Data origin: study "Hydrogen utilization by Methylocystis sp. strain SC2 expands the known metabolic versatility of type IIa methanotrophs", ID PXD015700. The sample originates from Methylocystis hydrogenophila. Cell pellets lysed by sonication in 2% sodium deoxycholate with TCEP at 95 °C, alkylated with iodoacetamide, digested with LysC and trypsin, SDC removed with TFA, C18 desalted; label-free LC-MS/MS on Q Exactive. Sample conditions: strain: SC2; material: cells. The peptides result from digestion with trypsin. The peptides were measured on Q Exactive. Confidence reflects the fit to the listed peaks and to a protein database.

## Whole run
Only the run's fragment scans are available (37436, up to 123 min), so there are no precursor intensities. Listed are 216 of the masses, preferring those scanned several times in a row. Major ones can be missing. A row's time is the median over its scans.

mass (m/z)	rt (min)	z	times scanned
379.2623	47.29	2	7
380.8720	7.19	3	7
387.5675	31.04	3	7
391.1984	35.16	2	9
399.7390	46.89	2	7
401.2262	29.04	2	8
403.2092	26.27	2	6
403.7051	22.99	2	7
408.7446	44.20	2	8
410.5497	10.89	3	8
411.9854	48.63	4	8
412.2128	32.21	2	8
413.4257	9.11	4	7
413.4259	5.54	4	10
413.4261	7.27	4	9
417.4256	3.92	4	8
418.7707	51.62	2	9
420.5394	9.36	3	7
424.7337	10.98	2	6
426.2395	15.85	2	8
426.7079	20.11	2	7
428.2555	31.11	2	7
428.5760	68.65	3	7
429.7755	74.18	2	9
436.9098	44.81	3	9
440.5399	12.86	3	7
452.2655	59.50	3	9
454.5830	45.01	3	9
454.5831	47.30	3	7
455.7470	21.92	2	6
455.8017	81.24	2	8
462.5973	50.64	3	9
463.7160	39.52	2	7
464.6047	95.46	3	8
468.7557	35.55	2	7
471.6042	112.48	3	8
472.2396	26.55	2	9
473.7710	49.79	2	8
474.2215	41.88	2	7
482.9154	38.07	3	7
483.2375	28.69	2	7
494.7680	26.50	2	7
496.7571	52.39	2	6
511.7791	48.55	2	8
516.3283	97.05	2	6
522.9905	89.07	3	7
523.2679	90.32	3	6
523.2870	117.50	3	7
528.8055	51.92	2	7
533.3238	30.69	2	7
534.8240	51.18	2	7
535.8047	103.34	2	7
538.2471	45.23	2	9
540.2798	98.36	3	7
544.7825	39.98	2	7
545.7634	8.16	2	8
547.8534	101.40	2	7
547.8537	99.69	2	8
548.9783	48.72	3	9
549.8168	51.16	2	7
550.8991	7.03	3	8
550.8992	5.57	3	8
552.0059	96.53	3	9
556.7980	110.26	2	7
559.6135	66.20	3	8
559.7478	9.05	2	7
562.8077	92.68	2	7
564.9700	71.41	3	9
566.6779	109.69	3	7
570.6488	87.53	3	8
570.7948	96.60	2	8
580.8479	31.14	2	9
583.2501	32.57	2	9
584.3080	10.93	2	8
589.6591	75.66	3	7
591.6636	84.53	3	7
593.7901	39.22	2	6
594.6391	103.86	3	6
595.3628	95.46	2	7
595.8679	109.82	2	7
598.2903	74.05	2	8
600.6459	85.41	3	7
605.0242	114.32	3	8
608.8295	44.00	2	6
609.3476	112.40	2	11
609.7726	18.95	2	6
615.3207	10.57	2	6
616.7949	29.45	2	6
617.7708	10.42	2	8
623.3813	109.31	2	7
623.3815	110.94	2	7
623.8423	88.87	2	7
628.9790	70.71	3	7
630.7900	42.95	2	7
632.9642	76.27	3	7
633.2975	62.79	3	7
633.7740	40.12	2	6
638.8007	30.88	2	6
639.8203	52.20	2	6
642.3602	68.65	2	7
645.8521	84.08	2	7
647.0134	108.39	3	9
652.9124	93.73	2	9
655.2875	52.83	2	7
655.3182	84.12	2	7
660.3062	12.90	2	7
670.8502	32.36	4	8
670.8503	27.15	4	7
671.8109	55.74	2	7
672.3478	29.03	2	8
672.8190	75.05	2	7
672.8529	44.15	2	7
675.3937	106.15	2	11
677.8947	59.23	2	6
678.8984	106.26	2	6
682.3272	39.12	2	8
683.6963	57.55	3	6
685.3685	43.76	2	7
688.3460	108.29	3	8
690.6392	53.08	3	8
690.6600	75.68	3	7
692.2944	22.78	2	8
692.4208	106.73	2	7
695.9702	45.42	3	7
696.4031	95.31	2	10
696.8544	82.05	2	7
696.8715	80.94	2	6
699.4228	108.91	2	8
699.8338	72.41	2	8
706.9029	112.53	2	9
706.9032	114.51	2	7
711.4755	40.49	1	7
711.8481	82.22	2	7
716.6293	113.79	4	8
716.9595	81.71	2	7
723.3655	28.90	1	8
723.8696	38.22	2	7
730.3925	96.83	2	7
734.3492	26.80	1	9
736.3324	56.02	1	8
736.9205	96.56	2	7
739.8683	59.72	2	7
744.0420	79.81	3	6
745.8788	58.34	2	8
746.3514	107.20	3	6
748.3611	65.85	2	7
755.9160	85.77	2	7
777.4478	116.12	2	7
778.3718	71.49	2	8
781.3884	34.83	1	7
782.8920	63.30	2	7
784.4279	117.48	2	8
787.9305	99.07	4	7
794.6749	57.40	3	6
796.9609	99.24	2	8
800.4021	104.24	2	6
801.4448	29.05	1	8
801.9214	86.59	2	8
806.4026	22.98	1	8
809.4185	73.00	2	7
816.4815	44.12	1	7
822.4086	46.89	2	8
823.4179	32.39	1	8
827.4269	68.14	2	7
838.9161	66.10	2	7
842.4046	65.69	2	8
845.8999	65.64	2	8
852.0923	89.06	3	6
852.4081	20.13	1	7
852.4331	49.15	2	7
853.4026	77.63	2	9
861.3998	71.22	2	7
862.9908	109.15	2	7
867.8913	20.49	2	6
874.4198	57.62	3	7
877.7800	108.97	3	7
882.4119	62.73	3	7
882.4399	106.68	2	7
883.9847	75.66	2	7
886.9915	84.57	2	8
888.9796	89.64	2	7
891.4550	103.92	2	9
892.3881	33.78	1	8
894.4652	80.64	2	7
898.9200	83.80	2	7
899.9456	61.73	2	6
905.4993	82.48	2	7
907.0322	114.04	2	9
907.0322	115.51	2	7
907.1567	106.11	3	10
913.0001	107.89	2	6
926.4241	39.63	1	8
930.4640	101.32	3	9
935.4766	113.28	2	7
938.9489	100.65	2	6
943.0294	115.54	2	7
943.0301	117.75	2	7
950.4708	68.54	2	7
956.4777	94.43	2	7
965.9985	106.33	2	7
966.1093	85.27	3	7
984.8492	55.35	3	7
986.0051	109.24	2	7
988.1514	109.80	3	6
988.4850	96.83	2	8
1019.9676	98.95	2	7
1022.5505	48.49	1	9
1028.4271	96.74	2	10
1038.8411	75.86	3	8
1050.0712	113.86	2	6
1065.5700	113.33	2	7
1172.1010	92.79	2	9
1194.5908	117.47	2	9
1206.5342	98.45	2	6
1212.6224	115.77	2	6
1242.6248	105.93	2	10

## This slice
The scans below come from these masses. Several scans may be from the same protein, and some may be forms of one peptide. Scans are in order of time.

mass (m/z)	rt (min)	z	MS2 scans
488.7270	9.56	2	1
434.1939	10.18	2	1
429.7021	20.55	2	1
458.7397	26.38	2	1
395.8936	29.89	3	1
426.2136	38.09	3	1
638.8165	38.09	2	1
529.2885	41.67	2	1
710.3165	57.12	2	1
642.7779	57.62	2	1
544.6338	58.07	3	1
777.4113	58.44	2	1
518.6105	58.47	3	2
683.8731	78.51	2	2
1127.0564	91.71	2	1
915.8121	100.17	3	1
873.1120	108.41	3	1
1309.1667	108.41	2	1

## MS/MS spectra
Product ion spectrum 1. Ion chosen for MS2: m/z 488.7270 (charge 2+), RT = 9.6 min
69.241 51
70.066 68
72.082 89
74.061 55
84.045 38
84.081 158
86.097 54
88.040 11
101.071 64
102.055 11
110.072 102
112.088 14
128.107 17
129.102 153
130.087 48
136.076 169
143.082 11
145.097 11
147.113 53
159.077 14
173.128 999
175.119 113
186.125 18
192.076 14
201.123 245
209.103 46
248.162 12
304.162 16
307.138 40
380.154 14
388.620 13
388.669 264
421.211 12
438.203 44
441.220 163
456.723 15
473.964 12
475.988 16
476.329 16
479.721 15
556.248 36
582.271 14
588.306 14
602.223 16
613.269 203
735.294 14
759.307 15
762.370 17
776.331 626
Candidate: TVYGDHER
Match confidence: 99%
Source protein: Acetyl-coenzyme A synthetase (acs, A0ABX6EJQ9, Methylocystis rosea)
Assigned peaks:
ion	m/z
Imm-V	72.082
a1	74.061
Imm-E-H2O	84.045
Imm-D	88.040
Imm-E	102.055
Imm-H	110.072
Imm-R-NH3	112.088
Imm-Y	136.076
a2	173.128
y1	175.119
b2	201.123
y2	304.162
y5^2	307.138
y6-NH3^2	380.154
y6^2	388.669
b4	421.211
y7^2	438.203
y3	441.220
precursor-H2O^2	479.721
y4	556.248
y5	613.269
y6-NH3	759.307
y6	776.331

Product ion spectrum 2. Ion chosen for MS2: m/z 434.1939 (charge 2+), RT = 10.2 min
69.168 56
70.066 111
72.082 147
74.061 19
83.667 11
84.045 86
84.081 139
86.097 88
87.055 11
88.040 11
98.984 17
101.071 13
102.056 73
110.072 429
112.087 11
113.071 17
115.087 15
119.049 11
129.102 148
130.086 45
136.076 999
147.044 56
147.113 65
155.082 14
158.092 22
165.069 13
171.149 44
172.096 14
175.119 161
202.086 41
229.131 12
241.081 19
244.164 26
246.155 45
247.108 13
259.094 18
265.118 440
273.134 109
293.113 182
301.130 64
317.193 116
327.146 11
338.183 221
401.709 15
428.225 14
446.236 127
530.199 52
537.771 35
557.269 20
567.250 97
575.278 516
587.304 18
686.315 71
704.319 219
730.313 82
Candidate: YEEEAAR
Match confidence: 99%
Source protein: Acetyl-coenzyme A synthetase (acs, A0ABX6EJQ9, Methylocystis rosea)
Assigned peaks:
ion	m/z
Imm-E-H2O	84.045
Imm-E	102.056
Imm-R-NH3	112.087
Imm-Y	136.076
y1-NH3	158.092
y1	175.119
y2-NH3	229.131
internal-EE-H2O	241.081
y2	246.155
internal-EE	259.094
a2	265.118
b2	293.113
y3	317.193
y4-H2O	428.225
y4	446.236
y5-H2O	557.269
y5	575.278
y6-H2O	686.315
y6	704.319

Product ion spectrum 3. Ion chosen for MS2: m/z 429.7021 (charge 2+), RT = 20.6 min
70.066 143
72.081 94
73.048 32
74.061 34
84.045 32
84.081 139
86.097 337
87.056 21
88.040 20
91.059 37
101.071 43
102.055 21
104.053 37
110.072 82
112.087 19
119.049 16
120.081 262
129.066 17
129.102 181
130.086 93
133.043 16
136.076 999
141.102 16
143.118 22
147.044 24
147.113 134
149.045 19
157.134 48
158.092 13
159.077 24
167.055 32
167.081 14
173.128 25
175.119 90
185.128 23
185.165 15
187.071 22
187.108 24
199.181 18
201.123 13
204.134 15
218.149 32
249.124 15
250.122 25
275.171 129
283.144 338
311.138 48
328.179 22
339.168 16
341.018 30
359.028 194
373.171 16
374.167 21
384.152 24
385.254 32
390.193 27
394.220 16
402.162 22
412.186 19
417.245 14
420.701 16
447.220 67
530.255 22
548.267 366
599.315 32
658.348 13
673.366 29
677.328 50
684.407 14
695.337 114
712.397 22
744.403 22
Candidate: YFTGDGAK
Match confidence: 99%
Source protein: Acetyl-coenzyme A synthetase (acs, A0ABX6EJQ9, Methylocystis rosea)
Assigned peaks:
ion	m/z
Imm-T	74.061
Imm-K-NH3	84.081
Imm-D	88.040
internal-GA-CO	101.071
Imm-F	120.081
internal-GA	129.066
y1-H2O	129.102
y1-NH3	130.086
Imm-Y	136.076
y1	147.113
internal-TG	159.077
y2-NH3	201.123
y2	218.149
internal-FT	249.124
y3	275.171
a2	283.144
b2	311.138
y7-H2O^2	339.168
y4-NH3	373.171
y4	390.193
b3	412.186
precursor-H2O^2	420.701
y5	447.220
y6-H2O	530.255
y6	548.267
y7-H2O	677.328
y7	695.337

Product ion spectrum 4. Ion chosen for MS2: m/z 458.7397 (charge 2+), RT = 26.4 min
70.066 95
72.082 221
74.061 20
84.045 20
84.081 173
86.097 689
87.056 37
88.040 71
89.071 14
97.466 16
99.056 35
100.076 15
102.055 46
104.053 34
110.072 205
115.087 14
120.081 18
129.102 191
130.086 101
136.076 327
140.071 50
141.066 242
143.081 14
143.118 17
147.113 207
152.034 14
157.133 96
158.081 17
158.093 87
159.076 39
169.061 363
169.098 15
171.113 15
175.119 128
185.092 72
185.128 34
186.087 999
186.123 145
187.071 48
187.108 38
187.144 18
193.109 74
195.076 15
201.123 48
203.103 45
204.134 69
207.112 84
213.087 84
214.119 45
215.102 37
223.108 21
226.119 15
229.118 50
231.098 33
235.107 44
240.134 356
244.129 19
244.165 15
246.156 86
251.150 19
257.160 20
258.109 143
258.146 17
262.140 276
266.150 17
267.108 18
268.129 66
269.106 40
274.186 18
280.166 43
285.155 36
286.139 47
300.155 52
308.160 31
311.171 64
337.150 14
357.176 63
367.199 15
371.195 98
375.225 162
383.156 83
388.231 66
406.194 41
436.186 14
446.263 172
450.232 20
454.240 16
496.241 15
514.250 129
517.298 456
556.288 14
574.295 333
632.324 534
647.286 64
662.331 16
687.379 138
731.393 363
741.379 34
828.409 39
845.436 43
Candidate: ANVDAALDK
Match confidence: 99%
Source protein: Acetyl-coenzyme A synthetase (acs, A0ABX6EJQ9, Methylocystis rosea)
Assigned peaks:
ion	m/z
Imm-V	72.082
Imm-K-NH3	84.081
Imm-L/I	86.097
Imm-N	87.056
Imm-D	88.040
internal-AA-CO	115.087
y1-H2O	129.102
y1-NH3	130.086
internal-AA	143.081
y1	147.113
internal-AL-CO	157.133
a2	158.093
internal-DA-CO	159.076
b2-NH3	169.061
internal-AL	185.128
b2	186.087
internal-NV-CO	186.123
internal-DA	187.071
internal-VD-CO	187.108
internal-LD-CO	201.123
internal-NV	214.119
internal-VD	215.102
internal-LD	229.118
y2-H2O	244.129
a3	257.160
internal-DAA	258.109
y2	262.140
b3-NH3	268.129
b3	285.155
internal-VDA	286.139
internal-ALD	300.155
internal-VDAA	357.176
internal-DAAL	371.195
y3	375.225
b4-NH3	383.156
y4	446.263
precursor-NH3^2	450.232
y5	517.298
y6	632.324
y7	731.393
y8-NH3	828.409
y8	845.436

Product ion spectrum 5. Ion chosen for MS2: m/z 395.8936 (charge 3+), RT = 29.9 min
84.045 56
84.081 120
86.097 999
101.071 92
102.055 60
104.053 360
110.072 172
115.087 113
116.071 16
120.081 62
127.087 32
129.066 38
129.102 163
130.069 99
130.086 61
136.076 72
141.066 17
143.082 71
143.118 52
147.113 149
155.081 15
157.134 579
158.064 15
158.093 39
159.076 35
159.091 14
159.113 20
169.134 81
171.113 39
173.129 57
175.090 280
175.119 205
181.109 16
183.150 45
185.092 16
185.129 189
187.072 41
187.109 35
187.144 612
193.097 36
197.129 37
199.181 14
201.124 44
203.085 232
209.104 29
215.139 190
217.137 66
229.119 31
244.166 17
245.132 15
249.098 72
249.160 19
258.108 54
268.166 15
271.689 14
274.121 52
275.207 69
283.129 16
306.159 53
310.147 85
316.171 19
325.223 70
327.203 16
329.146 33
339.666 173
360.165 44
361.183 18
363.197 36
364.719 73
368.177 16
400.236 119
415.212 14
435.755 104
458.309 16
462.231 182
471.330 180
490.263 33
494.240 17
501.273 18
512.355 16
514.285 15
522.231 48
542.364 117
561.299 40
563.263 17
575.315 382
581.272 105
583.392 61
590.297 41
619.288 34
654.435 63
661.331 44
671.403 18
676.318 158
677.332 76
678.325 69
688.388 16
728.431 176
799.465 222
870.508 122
Candidate: ALMAAGEAPVKK
Match confidence: 99%
Source protein: Acetyl-coenzyme A synthetase (acs, A0ABX6EJQ9, Methylocystis rosea)
Assigned peaks:
ion	m/z
Imm-E-H2O	84.045
Imm-K-NH3	84.081
Imm-L/I	86.097
Imm-E	102.055
Imm-M	104.053
y1-H2O	129.102
y1-NH3	130.086
y1	147.113
a2	157.134
b2	185.129
internal-AGE	258.108
internal-APV	268.166
y5^2	271.689
internal-MAA	274.121
y2	275.207
b3	316.171
internal-PVK	325.223
y6-H2O^2	327.203
internal-AAGE	329.146
y7^2	364.719
y8^2	400.236
y9^2	435.755
y4	471.330
y10^2	501.273
y5	542.364
y6	671.403
y7	728.431
y8	799.465
y9	870.508

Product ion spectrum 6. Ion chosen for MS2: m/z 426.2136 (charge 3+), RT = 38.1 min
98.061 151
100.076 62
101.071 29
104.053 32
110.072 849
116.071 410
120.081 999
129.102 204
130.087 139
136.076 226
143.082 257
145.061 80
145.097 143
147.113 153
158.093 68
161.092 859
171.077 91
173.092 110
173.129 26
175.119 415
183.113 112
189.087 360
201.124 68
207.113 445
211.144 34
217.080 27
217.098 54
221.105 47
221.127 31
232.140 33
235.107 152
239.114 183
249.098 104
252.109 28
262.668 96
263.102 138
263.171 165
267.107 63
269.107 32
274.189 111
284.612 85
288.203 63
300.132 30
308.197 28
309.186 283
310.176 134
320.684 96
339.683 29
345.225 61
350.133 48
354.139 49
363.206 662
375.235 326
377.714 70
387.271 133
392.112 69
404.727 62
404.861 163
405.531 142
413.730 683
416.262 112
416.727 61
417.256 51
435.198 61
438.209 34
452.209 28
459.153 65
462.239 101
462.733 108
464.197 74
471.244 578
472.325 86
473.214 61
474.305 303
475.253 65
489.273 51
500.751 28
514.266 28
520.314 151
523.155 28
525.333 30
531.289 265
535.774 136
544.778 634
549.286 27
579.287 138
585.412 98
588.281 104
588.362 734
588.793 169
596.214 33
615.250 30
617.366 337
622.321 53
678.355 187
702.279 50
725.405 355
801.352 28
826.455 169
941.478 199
Candidate: TSFDTHNVSIR
Match confidence: 99%
Source protein: Acetyl-coenzyme A synthetase (acs, A0ABX6EJQ9, Methylocystis rosea)
Assigned peaks:
ion	m/z
Imm-H	110.072
Imm-F	120.081
y1-NH3	158.093
a2	161.092
b2-H2O	171.077
internal-SI-CO	173.129
y1	175.119
internal-SI-H2O	183.113
b2	189.087
internal-SI	201.124
internal-SF-CO	207.113
internal-DT	217.080
internal-SF-H2O	217.098
internal-TH-H2O	221.105
internal-SF	235.107
internal-TH	239.114
internal-HN	252.109
internal-FD	263.102
y2	288.203
internal-SFD	350.133
internal-DTH	354.139
y6^2	363.206
y3	375.235
y7-H2O^2	404.727
y7^2	413.730
internal-HNVS	438.209
y8-H2O^2	462.239
y8-NH3^2	462.733
y8^2	471.244
y4	474.305
y9-H2O^2	535.774
y9^2	544.778
y10-H2O^2	579.287
y6	725.405
y7	826.455
y8	941.478

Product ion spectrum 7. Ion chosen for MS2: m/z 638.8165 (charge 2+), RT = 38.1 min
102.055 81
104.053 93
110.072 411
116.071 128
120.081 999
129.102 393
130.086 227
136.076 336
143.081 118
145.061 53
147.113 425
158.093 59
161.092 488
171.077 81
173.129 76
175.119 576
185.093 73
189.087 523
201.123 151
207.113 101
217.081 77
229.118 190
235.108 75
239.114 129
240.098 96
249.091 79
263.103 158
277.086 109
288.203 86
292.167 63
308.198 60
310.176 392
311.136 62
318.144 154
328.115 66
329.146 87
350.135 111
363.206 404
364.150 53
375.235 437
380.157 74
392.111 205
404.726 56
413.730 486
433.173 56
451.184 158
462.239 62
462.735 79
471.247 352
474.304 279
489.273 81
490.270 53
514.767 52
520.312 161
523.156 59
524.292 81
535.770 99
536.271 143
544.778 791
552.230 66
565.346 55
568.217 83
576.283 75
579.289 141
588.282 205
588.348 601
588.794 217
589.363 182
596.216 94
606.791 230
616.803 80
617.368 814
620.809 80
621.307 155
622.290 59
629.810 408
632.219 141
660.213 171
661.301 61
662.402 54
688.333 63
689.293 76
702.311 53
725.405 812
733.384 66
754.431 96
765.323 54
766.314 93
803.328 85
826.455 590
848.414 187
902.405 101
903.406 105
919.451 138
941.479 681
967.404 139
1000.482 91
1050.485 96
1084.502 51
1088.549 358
Same neutral mass as scan 6, at another charge and at about the same time. The peaks in common include that scan's y4, y6, y6^2, y7, y7^2, y8, y8^2 and y9^2.
Candidate: TSFDTHNVSIR
Match confidence: 99%
Source protein: Acetyl-coenzyme A synthetase (acs, A0ABX6EJQ9, Methylocystis rosea)
Assigned peaks:
ion	m/z
Imm-H	110.072
Imm-F	120.081
y1-NH3	158.093
a2	161.092
b2-H2O	171.077
internal-SI-CO	173.129
y1	175.119
b2	189.087
internal-SI	201.123
internal-SF-CO	207.113
internal-DT	217.081
internal-SF	235.108
internal-TH	239.114
internal-FD	263.103
y2	288.203
b3-H2O	318.144
internal-SFD	350.135
y6^2	363.206
internal-FDT	364.150
y3	375.235
y7-H2O^2	404.726
y7^2	413.730
b4-H2O	433.173
b4	451.184
y8-H2O^2	462.239
y8-NH3^2	462.735
y8^2	471.247
y4	474.304
y9-H2O^2	535.770
y9^2	544.778
b5	552.230
y10-H2O^2	579.289
y5	588.348
precursor-H2O^2	629.810
b6	689.293
y6	725.405
b7	803.328
y7	826.455
b8	902.405
b8 13C	903.406
y8	941.479
b10-H2O	1084.502
y9	1088.549
Likely co-fragmented peptide: M(ox)EDMHPPLYK, 2+, precursor 638.79. Ions: y1 147.113, b2 277.086, y2 310.176, b3 392.111, y4 520.312, b4 523.156, y5 617.368, b5 660.213, b8 967.404

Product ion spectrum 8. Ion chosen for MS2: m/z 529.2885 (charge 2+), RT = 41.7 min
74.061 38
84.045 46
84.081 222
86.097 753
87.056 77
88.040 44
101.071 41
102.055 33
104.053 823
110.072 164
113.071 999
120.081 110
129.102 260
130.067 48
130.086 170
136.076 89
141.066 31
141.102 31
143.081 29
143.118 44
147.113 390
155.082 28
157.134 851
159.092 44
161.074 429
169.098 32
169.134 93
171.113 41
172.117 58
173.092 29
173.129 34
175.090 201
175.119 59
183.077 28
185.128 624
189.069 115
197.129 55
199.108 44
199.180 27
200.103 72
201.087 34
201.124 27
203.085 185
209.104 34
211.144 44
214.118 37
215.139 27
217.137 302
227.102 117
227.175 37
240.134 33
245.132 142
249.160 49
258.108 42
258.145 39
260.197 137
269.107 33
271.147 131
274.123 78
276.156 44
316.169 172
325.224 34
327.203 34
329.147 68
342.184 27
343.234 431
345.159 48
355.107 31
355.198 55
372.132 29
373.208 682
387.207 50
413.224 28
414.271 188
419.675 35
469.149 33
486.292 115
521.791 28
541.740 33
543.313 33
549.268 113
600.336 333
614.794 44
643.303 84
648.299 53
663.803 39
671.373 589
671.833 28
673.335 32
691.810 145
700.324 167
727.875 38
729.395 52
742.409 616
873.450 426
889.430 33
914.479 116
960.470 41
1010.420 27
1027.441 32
Relative to scan 5, the neutral mass is about 128.10 Da lighter. Shared peaks include that scan's b2, b3 and y1. Moved by the same mass: scan 5's y4 to 343.234 (y3 here), y5 to 414.271 (y4 here), y6 to 543.313 (y5 here), y7 to 600.336 (y6 here), y8 to 671.373 (y7 here).
Candidate: ALMAAGEAPVK
Match confidence: 99%
Source protein: Acetyl-coenzyme A synthetase (acs, A0ABX6EJQ9, Methylocystis rosea)
Assigned peaks:
ion	m/z
Imm-E-H2O	84.045
Imm-K-NH3	84.081
Imm-L/I	86.097
Imm-E	102.055
Imm-M	104.053
y1-H2O	129.102
y1-NH3	130.086
internal-AP-CO	141.102
internal-AA	143.081
y1	147.113
a2	157.134
internal-AP	169.098
internal-PV-CO	169.134
internal-EA-CO	173.092
internal-MA-CO	175.090
internal-EA-H2O	183.077
b2	185.128
internal-PV	197.129
internal-AAG	200.103
internal-EA	201.087
internal-MA	203.085
internal-LM-CO	217.137
internal-LM	245.132
internal-AGE	258.108
internal-MAA	274.123
b3	316.169
y3-H2O	325.224
internal-AAGE	329.147
y3	343.234
b4	387.207
y4	414.271
y5	543.313
y6	600.336
y7	671.373
y8	742.409
y9	873.450

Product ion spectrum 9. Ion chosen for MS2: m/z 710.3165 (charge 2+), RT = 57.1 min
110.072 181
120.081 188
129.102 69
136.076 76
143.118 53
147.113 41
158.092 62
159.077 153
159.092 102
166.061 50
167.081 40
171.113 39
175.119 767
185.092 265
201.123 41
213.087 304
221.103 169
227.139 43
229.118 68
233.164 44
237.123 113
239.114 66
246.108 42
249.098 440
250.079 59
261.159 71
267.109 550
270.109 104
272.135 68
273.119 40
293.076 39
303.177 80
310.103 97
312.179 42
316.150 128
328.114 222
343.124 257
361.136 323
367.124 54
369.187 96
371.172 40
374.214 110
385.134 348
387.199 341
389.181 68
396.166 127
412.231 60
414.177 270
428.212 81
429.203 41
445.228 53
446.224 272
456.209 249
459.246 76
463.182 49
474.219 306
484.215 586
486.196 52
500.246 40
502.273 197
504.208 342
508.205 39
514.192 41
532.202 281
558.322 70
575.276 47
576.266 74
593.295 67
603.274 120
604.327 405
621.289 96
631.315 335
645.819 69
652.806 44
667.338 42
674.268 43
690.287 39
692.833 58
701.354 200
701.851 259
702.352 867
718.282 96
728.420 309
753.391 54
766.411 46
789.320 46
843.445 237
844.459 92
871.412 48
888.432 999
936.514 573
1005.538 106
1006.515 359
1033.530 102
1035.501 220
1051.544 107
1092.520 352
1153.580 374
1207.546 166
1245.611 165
Candidate: DPDGFWAEQAQR
Match confidence: 99%
Source protein: Acetyl-coenzyme A synthetase (acs, A0ABX6EJQ9, Methylocystis rosea)
Assigned peaks:
ion	m/z
Imm-F	120.081
y1-NH3	158.092
Imm-W	159.092
y1	175.119
a2	185.092
b2	213.087
internal-PDG	270.109
y2	303.177
b3-H2O	310.103
b3	328.114
b4-H2O	367.124
y3	374.214
b4	385.134
y4	502.273
a5	504.208
b5-H2O	514.192
b5	532.202
y5	631.315
y11^2	652.806
a6	690.287
y6	702.352
b6	718.282
b7	789.320
y7-NH3	871.412
y7	888.432
y8	1035.501
y9	1092.520
y10	1207.546
Likely co-fragmented peptide: EHFYDGIVFHR, 2+, precursor 710.34. Ions: b2 267.109, y2 312.179, b3 414.177, y3 459.246, y6 728.420, y7 843.445, y8 1006.515, y9 1153.580

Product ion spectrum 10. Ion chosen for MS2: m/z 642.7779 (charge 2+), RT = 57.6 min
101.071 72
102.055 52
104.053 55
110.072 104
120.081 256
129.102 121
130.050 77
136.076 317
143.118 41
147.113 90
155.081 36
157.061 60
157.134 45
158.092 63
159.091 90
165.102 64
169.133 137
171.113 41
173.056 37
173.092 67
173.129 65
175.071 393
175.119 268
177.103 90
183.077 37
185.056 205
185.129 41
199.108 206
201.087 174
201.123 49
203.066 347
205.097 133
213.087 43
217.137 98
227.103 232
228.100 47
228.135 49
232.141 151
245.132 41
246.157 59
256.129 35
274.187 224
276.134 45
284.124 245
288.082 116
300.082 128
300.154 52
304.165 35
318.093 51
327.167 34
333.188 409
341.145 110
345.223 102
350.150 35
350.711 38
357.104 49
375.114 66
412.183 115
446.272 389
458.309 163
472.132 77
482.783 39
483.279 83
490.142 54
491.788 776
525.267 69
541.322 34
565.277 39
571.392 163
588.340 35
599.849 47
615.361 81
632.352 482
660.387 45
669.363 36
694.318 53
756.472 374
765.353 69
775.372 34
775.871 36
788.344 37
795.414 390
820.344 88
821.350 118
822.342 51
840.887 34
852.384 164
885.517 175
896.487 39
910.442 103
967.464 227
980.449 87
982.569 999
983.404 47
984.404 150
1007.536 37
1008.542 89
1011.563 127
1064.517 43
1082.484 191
Candidate: DSDGDYWITGR
Match confidence: 99%
Source protein: Acetyl-coenzyme A synthetase (acs, A0ABX6EJQ9, Methylocystis rosea)
Assigned peaks:
ion	m/z
Imm-Y	136.076
y1-NH3	158.092
Imm-W	159.091
a2	175.071
y1	175.119
b2-H2O	185.056
b2	203.066
y2	232.141
internal-DGD	288.082
b3-H2O	300.082
b3	318.093
y3	333.188
b4-H2O	357.104
b4	375.114
y4	446.272
b5-H2O	472.132
b5	490.142
y5	632.352
y6	795.414
y7	910.442
y8	967.464
y9	1082.484

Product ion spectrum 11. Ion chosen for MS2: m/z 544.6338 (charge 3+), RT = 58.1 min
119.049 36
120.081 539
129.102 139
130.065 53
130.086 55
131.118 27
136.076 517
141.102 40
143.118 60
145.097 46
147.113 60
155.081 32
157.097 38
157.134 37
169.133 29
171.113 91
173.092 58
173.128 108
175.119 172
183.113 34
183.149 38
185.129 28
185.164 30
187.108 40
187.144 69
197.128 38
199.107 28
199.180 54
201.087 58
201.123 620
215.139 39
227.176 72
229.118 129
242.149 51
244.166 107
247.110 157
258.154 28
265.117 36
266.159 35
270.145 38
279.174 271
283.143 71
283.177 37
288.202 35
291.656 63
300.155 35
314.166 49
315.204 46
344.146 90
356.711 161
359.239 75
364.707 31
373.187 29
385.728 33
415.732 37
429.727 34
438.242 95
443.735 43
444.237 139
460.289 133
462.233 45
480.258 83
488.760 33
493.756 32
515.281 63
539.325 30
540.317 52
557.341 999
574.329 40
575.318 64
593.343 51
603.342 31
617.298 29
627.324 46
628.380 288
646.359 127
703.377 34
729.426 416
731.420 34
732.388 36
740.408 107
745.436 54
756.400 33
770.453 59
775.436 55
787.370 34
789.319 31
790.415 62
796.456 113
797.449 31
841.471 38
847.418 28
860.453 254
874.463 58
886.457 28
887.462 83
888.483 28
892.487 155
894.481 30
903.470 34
Candidate: HKVDIFYTAPTAIR
Match confidence: 98%
Source protein: Acetyl-coenzyme A synthetase (acs, A0ABX6EJQ9, Methylocystis rosea)
Assigned peaks:
ion	m/z
Imm-F	120.081
Imm-Y	136.076
internal-TA-CO	145.097
internal-TA-H2O	155.081
internal-AI-CO	157.134
internal-PT-CO	171.113
internal-TA	173.092
y1	175.119
internal-AI	185.129
internal-PT	199.107
internal-DI-CO	201.123
internal-DI	229.118
internal-YT-H2O	247.110
internal-YT	265.117
b2	266.159
internal-TAP	270.145
y5^2	279.174
y2	288.202
y3	359.239
y8-NH3^2	438.242
y4	460.289
b4	480.258
b8-H2O^2	493.756
y5-H2O	539.325
y5-NH3	540.317
y5	557.341
b5	593.343
y6	628.380
y7	729.426
b6	740.408
b7-NH3	886.457
y8	892.487
b7	903.470

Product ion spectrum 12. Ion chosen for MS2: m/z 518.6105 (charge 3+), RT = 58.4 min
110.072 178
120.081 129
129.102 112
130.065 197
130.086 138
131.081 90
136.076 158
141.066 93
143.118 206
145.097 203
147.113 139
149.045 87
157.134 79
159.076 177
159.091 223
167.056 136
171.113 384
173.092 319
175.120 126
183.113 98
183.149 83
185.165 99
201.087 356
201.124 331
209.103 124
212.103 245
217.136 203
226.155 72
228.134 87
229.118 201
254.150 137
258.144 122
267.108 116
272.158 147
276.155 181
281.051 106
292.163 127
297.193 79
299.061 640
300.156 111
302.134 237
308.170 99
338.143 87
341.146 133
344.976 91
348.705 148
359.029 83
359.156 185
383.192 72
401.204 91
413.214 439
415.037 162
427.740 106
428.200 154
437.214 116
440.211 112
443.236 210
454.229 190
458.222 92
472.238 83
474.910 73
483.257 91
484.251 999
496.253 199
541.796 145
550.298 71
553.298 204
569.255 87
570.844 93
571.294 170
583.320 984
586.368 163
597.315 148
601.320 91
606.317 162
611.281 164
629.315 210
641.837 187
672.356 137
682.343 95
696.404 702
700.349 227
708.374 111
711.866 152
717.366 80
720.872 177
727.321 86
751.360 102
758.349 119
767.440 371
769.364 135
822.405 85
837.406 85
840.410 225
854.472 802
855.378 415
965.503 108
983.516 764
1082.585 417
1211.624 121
Candidate: LGTAEVESALVAHEK
Match confidence: 99%
Source protein: Acetyl-coenzyme A synthetase (acs, A0ABX6EJQ9, Methylocystis rosea)
Assigned peaks:
ion	m/z
Imm-H	110.072
y1-H2O	129.102
y1-NH3	130.086
internal-GT-CO	131.081
internal-GT-H2O	141.066
a2	143.118
internal-TA-CO	145.097
y1	147.113
internal-GT	159.076
b2	171.113
internal-TA	173.092
internal-AE	201.087
internal-EV-CO	201.124
internal-AH	209.103
internal-EV	229.118
b3-H2O	254.150
y2-H2O	258.144
internal-HE	267.108
b3	272.158
y2	276.155
y5^2	292.163
internal-AEV	300.156
internal-TAE	302.134
internal-VAH	308.170
internal-AHE	338.143
y6^2	348.705
internal-GTAE	359.156
internal-TAEV	401.204
y3	413.214
y8^2	427.740
internal-VAHE	437.214
b5-H2O	454.229
b5	472.238
y9-H2O^2	483.257
y4	484.251
y10^2	541.796
b6-H2O	553.298
y5	583.320
y11-H2O^2	597.315
y11^2	606.317
y12^2	641.837
a7	672.356
b7-H2O	682.343
y6	696.404
b7	700.349
y14-H2O^2	711.866
y14^2	720.872
y7	767.440
b9-H2O	840.410
y8	854.472
y9-H2O	965.503
y9	983.516
y10	1082.585
y11	1211.624

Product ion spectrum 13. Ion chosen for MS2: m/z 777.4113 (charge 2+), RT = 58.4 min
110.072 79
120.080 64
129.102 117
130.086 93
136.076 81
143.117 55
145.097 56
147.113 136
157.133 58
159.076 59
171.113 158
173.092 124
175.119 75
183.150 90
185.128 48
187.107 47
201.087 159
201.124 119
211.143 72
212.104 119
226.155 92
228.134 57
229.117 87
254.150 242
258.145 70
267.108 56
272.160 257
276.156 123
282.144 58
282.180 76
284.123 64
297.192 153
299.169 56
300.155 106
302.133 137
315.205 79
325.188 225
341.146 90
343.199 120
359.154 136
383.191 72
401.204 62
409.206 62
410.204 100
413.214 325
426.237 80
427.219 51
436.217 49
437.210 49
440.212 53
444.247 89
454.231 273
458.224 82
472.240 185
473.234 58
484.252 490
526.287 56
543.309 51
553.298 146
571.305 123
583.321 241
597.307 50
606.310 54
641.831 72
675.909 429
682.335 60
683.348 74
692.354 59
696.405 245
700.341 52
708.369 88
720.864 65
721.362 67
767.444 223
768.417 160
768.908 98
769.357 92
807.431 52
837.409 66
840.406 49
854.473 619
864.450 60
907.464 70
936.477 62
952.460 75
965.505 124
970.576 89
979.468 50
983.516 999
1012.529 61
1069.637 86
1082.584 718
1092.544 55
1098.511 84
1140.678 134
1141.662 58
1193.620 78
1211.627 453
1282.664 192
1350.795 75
Same neutral mass as scan 12, in a different charge state and at about the same time. Shared peaks include that scan's y6, y7, y8, y9, y10, y11, y12^2 and y14^2.
Candidate: LGTAEVESALVAHEK
Match confidence: 99%
Source protein: Acetyl-coenzyme A synthetase (acs, A0ABX6EJQ9, Methylocystis rosea)
Assigned peaks:
ion	m/z
Imm-H	110.072
y1-H2O	129.102
y1-NH3	130.086
a2	143.117
internal-TA-CO	145.097
y1	147.113
internal-AL-CO	157.133
internal-GT	159.076
b2	171.113
internal-TA	173.092
internal-AL	185.128
internal-AE	201.087
internal-EV-CO	201.124
internal-EV	229.117
b3-H2O	254.150
y2-H2O	258.145
internal-HE	267.108
b3	272.160
y2	276.156
internal-AEV-H2O	282.144
internal-TAE-H2O	284.123
internal-AEV	300.155
internal-TAE	302.133
a4	315.205
b4-H2O	325.188
b4	343.199
internal-GTAE	359.154
internal-TAEV	401.204
y3	413.214
a5	444.247
b5-H2O	454.231
b5	472.240
y4	484.252
b6-H2O	553.298
b6	571.305
y5	583.321
y11-H2O^2	597.307
y12^2	641.831
b7-H2O	682.335
y13-H2O^2	683.348
y13^2	692.354
y6	696.405
y14^2	720.864
y14^2 13C	721.362
y7	767.444
b9-H2O	840.406
y8	854.473
y9-H2O	965.505
y9	983.516
y10	1082.584
y11-H2O	1193.620
y11	1211.627
y12	1282.664

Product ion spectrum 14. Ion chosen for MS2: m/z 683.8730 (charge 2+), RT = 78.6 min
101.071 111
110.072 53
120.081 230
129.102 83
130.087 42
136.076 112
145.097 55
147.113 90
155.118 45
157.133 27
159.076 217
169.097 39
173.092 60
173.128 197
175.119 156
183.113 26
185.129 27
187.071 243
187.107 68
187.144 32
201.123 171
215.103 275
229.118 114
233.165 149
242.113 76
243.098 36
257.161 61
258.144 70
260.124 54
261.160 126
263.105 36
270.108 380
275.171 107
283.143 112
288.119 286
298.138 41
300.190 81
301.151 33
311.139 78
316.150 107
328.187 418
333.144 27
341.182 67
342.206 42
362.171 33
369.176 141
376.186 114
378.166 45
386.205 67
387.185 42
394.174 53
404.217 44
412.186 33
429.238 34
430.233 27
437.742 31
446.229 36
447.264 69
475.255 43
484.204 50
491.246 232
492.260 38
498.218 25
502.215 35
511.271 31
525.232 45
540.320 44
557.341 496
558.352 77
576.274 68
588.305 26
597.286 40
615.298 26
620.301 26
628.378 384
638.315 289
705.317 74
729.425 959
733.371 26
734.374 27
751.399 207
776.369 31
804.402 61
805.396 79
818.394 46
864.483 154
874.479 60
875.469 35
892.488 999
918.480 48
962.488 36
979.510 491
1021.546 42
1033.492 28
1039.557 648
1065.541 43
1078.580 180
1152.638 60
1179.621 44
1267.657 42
Against scan 11, the neutral mass is about 265.15 Da lighter. Shared peaks include scan 11's y1, y5, y6, y7 and y8. Shifted by that mass: scan 11's b5 to 328.187 (b3 here), b6 to 475.255 (b4 here), b7 to 638.315 (b5 here).
Candidate: VDIFYTAPTAIR
Match confidence: 99%
Source protein: Acetyl-coenzyme A synthetase (acs, A0ABX6EJQ9, Methylocystis rosea)
Assigned peaks:
ion	m/z
Imm-F	120.081
Imm-Y	136.076
internal-TA-CO	145.097
internal-AI-CO	157.133
internal-AP	169.097
internal-TA	173.092
y1	175.119
internal-AI	185.129
a2	187.107
internal-DI-CO	201.123
b2	215.103
internal-DI	229.118
internal-IF-CO	233.165
internal-IF	261.160
internal-FY-CO	283.143
a3	300.190
internal-FY	311.139
b3	328.187
internal-APTA	341.182
internal-DIF	376.186
internal-FYT-H2O	394.174
internal-FYT	412.186
y8-H2O^2	437.742
b4	475.255
y9-H2O^2	511.271
y5	557.341
b5-H2O	620.301
y6	628.378
b5	638.315
y7	729.425
y8-H2O	874.479
y8-NH3	875.469
y8	892.488
y9-H2O	1021.546
y9	1039.557
y10	1152.638
y11	1267.657

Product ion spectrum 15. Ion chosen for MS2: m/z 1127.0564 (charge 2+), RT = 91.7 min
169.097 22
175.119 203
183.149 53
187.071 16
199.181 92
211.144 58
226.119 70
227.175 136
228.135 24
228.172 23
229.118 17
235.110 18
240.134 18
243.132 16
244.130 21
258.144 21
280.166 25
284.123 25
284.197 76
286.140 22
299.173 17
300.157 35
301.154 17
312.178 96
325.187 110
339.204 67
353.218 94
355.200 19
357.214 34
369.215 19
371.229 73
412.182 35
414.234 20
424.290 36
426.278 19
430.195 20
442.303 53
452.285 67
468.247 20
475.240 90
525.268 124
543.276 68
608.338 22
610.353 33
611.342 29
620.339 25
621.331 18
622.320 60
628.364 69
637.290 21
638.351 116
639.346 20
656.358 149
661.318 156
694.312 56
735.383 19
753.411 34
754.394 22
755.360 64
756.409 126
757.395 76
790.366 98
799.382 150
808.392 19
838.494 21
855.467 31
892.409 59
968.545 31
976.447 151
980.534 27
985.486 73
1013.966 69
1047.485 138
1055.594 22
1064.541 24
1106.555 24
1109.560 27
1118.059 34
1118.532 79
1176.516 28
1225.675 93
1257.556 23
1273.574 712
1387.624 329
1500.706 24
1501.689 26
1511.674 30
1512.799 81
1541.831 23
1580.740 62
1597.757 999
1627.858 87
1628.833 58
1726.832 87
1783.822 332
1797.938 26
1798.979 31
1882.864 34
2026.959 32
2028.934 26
Candidate: LLGSVGEPINPEAWEWYHR
Match confidence: 99%
Source protein: Acetyl-coenzyme A synthetase (acs, A0ABX6EJQ9, Methylocystis rosea)
Assigned peaks:
ion	m/z
y1	175.119
internal-PI-CO	183.149
internal-GE	187.071
a2	199.181
internal-PI	211.144
internal-GSV-H2O	226.119
b2	227.175
internal-IN	228.135
internal-LGS-H2O	240.134
internal-GSV	244.130
internal-LGS	258.144
internal-GEP	284.123
b3	284.197
internal-VGE	286.140
y2	312.178
internal-PIN	325.187
b4-H2O	353.218
internal-LGSV	357.214
b4	371.229
internal-NPEA	412.182
b5-H2O	452.285
y3	475.240
internal-PINPEA	622.320
a7	628.364
y9^2	637.290
b7-H2O	638.351
b7	656.358
y4	661.318
y10^2	694.312
b8	753.411
y5	790.366
y12^2	799.382
y14^2	892.409
y6	976.447
b10	980.534
y17^2	1013.966
y7	1047.485
precursor-H2O^2	1118.059
precursor-NH3^2	1118.532
y8	1176.516
y9	1273.574
y10	1387.624
y11	1500.706
y12-NH3	1580.740
y12	1597.757
y14	1783.822
y15	1882.864
y17	2026.959

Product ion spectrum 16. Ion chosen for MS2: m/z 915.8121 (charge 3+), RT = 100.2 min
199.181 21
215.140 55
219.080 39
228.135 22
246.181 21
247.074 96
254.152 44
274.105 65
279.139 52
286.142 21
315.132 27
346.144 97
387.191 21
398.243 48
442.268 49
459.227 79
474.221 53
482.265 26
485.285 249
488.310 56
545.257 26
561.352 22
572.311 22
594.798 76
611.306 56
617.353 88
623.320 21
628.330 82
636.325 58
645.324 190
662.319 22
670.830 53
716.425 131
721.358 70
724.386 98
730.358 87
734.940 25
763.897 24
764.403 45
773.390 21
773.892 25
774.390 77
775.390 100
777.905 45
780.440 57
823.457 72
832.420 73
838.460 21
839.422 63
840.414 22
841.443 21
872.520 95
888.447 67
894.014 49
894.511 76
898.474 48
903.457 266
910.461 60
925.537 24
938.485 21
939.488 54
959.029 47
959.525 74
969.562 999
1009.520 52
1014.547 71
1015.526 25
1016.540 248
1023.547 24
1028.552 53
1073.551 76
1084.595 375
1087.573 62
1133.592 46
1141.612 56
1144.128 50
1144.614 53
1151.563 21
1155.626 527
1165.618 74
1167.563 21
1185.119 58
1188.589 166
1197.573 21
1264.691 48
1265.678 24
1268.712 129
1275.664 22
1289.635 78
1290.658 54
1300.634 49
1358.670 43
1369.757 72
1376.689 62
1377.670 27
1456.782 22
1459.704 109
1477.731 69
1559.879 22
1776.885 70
Candidate: KIAEGEFGALGDTSTLADPGVVEELVK
Match confidence: 99%
Source protein: Acetyl-coenzyme A synthetase (acs, A0ABX6EJQ9, Methylocystis rosea)
Assigned peaks:
ion	m/z
internal-TL	215.140
y2	246.181
internal-PGV	254.152
internal-GDT	274.105
internal-LGD	286.142
b4	442.268
b5-NH3	482.265
y9^2	485.285
y4	488.310
b12^2	594.798
b6-NH3	611.306
y5	617.353
b6	628.330
b13-H2O^2	636.325
b13^2	645.324
y6	716.425
b15-H2O^2	730.358
b7	775.390
b8	832.420
y8	872.520
b9	903.457
y9	969.562
b21^2	1015.526
b10	1016.540
b11	1073.551
y10	1084.595
y11	1155.626
b12	1188.589
y12	1268.712
b13	1289.635
y26-NH3^2	1300.634
b14-H2O	1358.670
y13	1369.757
b14	1376.689
y14	1456.782
b15-H2O	1459.704
b15	1477.731
b18	1776.885

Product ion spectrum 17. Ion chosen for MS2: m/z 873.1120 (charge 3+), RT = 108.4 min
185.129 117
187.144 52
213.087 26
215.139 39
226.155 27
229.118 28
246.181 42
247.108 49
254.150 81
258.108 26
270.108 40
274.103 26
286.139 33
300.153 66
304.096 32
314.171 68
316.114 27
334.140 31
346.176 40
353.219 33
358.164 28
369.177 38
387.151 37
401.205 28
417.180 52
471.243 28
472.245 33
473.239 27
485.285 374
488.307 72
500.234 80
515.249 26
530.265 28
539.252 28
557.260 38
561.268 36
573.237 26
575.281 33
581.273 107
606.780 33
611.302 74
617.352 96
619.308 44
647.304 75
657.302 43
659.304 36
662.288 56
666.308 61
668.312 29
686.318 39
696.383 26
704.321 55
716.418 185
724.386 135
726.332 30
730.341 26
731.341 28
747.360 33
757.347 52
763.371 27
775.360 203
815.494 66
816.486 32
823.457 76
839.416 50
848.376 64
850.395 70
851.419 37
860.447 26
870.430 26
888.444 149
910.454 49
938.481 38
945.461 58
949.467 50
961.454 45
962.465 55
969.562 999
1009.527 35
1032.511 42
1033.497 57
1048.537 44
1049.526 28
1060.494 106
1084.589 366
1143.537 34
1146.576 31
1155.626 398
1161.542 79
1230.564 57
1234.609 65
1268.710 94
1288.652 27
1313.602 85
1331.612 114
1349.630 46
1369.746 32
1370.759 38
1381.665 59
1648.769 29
Compared with scan 16, this peptide measures about 128.10 Da lighter. The peaks in common include scan 16's y5, y6, y9, y9^2, y10, y11, y12 and y13. Moved by the same mass: scan 16's b4 to 314.171 (b3 here), b6 to 500.234 (b5 here), b7 to 647.304 (b6 here), b8 to 704.321 (b7 here), b9 to 775.360 (b8 here).
Candidate: IAEGEFGALGDTSTLADPGVVEELVK
Match confidence: 99%
Source protein: Acetyl-coenzyme A synthetase (acs, A0ABX6EJQ9, Methylocystis rosea)
Assigned peaks:
ion	m/z
b2	185.129
internal-TL-CO	187.144
internal-DP	213.087
internal-TL	215.139
internal-VE	229.118
y2	246.181
internal-PGV	254.150
internal-AEG	258.108
internal-DPG	270.108
internal-GDT	274.103
internal-LGD	286.139
internal-LAD	300.153
b3	314.171
internal-EGE	316.114
internal-GEF	334.140
internal-PGVV	353.219
internal-VEE	358.164
internal-DPGV	369.177
internal-AEGE	387.151
internal-TLAD	401.205
internal-VEEL	471.243
y9^2	485.285
y4	488.307
b5	500.234
internal-PGVVEE	611.302
y5	617.352
a6	619.308
b6	647.304
b7-H2O	686.318
b7	704.321
y6	716.418
b8-H2O	757.347
b8	775.360
y7	815.494
a9	860.447
b9-H2O	870.430
b9	888.444
b10	945.461
y9	969.562
b11	1060.494
y10	1084.589
b12-H2O	1143.537
y11	1155.626
b12	1161.542
b13-H2O	1230.564
y12	1268.710
b14-H2O	1331.612
b14	1349.630
y13	1369.746
y13 13C	1370.759
b17	1648.769

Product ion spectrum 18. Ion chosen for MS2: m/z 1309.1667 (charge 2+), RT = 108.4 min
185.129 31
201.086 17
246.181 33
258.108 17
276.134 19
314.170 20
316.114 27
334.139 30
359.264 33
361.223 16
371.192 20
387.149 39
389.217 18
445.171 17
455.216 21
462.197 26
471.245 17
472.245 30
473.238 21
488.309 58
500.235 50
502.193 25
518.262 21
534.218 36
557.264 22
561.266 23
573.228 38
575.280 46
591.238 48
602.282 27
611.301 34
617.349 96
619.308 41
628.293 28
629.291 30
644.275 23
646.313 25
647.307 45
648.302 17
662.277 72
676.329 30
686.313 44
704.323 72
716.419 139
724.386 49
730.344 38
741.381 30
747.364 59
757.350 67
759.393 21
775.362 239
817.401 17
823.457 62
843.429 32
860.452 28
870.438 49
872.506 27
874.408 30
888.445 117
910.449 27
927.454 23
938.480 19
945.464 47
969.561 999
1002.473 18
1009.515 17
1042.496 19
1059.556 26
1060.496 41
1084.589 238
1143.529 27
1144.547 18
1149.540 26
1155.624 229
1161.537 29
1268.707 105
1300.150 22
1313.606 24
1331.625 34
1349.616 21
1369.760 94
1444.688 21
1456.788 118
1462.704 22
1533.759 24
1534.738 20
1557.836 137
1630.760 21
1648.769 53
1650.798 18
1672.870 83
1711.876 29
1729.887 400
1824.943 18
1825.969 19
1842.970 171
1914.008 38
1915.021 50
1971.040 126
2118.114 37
The same neutral mass as scan 17, in a different charge state and at about the same time. Shared peaks include that scan's y4, y5, y6, y9, y10, y11, y12 and y13.
Candidate: IAEGEFGALGDTSTLADPGVVEELVK
Match confidence: 99%
Source protein: Acetyl-coenzyme A synthetase (acs, A0ABX6EJQ9, Methylocystis rosea)
Assigned peaks:
ion	m/z
b2	185.129
internal-AE	201.086
y2	246.181
internal-AEG	258.108
internal-FGA	276.134
b3	314.170
internal-EGE	316.114
internal-GEF	334.139
y3	359.264
b4	371.192
internal-AEGE	387.149
internal-FGAL	389.217
internal-VEEL	471.245
y4	488.309
b5	500.235
internal-PGVVEE	611.301
y5	617.349
a6	619.308
b6-H2O	629.291
b6	647.307
a7	676.329
b7-H2O	686.313
b7	704.323
y6	716.419
a8	747.364
b8-H2O	757.350
b8	775.362
a9	860.452
b9-H2O	870.438
y8	872.506
b9	888.445
b10-H2O	927.454
b10	945.464
y9	969.561
y21^2	1059.556
b11	1060.496
y10	1084.589
b12-H2O	1143.529
y11	1155.624
b12	1161.537
y12	1268.707
precursor-H2O^2	1300.150
b14	1349.616
y13	1369.760
b15-H2O	1444.688
y14	1456.788
b15	1462.704
y15	1557.836
b17-H2O	1630.760
b17	1648.769
y16	1672.870
y17-H2O	1711.876
y17	1729.887
y18-H2O	1824.943
y18	1842.970
y19	1914.008
y19 13C	1915.021
y20	1971.040
y21	2118.114

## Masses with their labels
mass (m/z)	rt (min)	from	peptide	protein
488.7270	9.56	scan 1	TVYGDHER	acs
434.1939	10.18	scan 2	YEEEAAR	acs
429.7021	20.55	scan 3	YFTGDGAK	acs
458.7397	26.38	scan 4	ANVDAALDK	acs
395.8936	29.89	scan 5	ALMAAGEAPVKK	acs
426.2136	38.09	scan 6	TSFDTHNVSIR	acs
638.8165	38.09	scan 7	TSFDTHNVSIR	acs
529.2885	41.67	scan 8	ALMAAGEAPVK	acs
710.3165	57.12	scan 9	DPDGFWAEQAQR	acs
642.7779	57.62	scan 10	DSDGDYWITGR	acs
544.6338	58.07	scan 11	HKVDIFYTAPTAIR	acs
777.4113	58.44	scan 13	LGTAEVESALVAHEK	acs
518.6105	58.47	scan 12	LGTAEVESALVAHEK	acs
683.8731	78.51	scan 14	VDIFYTAPTAIR	acs
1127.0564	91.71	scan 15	LLGSVGEPINPEAWEWYHR	acs
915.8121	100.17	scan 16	KIAEGEFGALGDTSTLADPGVVEELVK	acs
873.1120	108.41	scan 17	IAEGEFGALGDTSTLADPGVVEELVK	acs
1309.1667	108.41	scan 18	IAEGEFGALGDTSTLADPGVVEELVK	acs

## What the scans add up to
- Scans 1, 2, 3, 4, 5, 6, 7, 8, 9, 10, 11, 12, 13, 14, 15, 16, 17 and 18: 15 peptides of Acetyl-coenzyme A synthetase (acs, A0ABX6EJQ9, Methylocystis rosea). These scans cover residues 33-44, 57-67, 199-207, 233-239, 345-370, 378-396, 472-479, 492-499, 501-511, 523-537 and 613-639 of its 644 residues.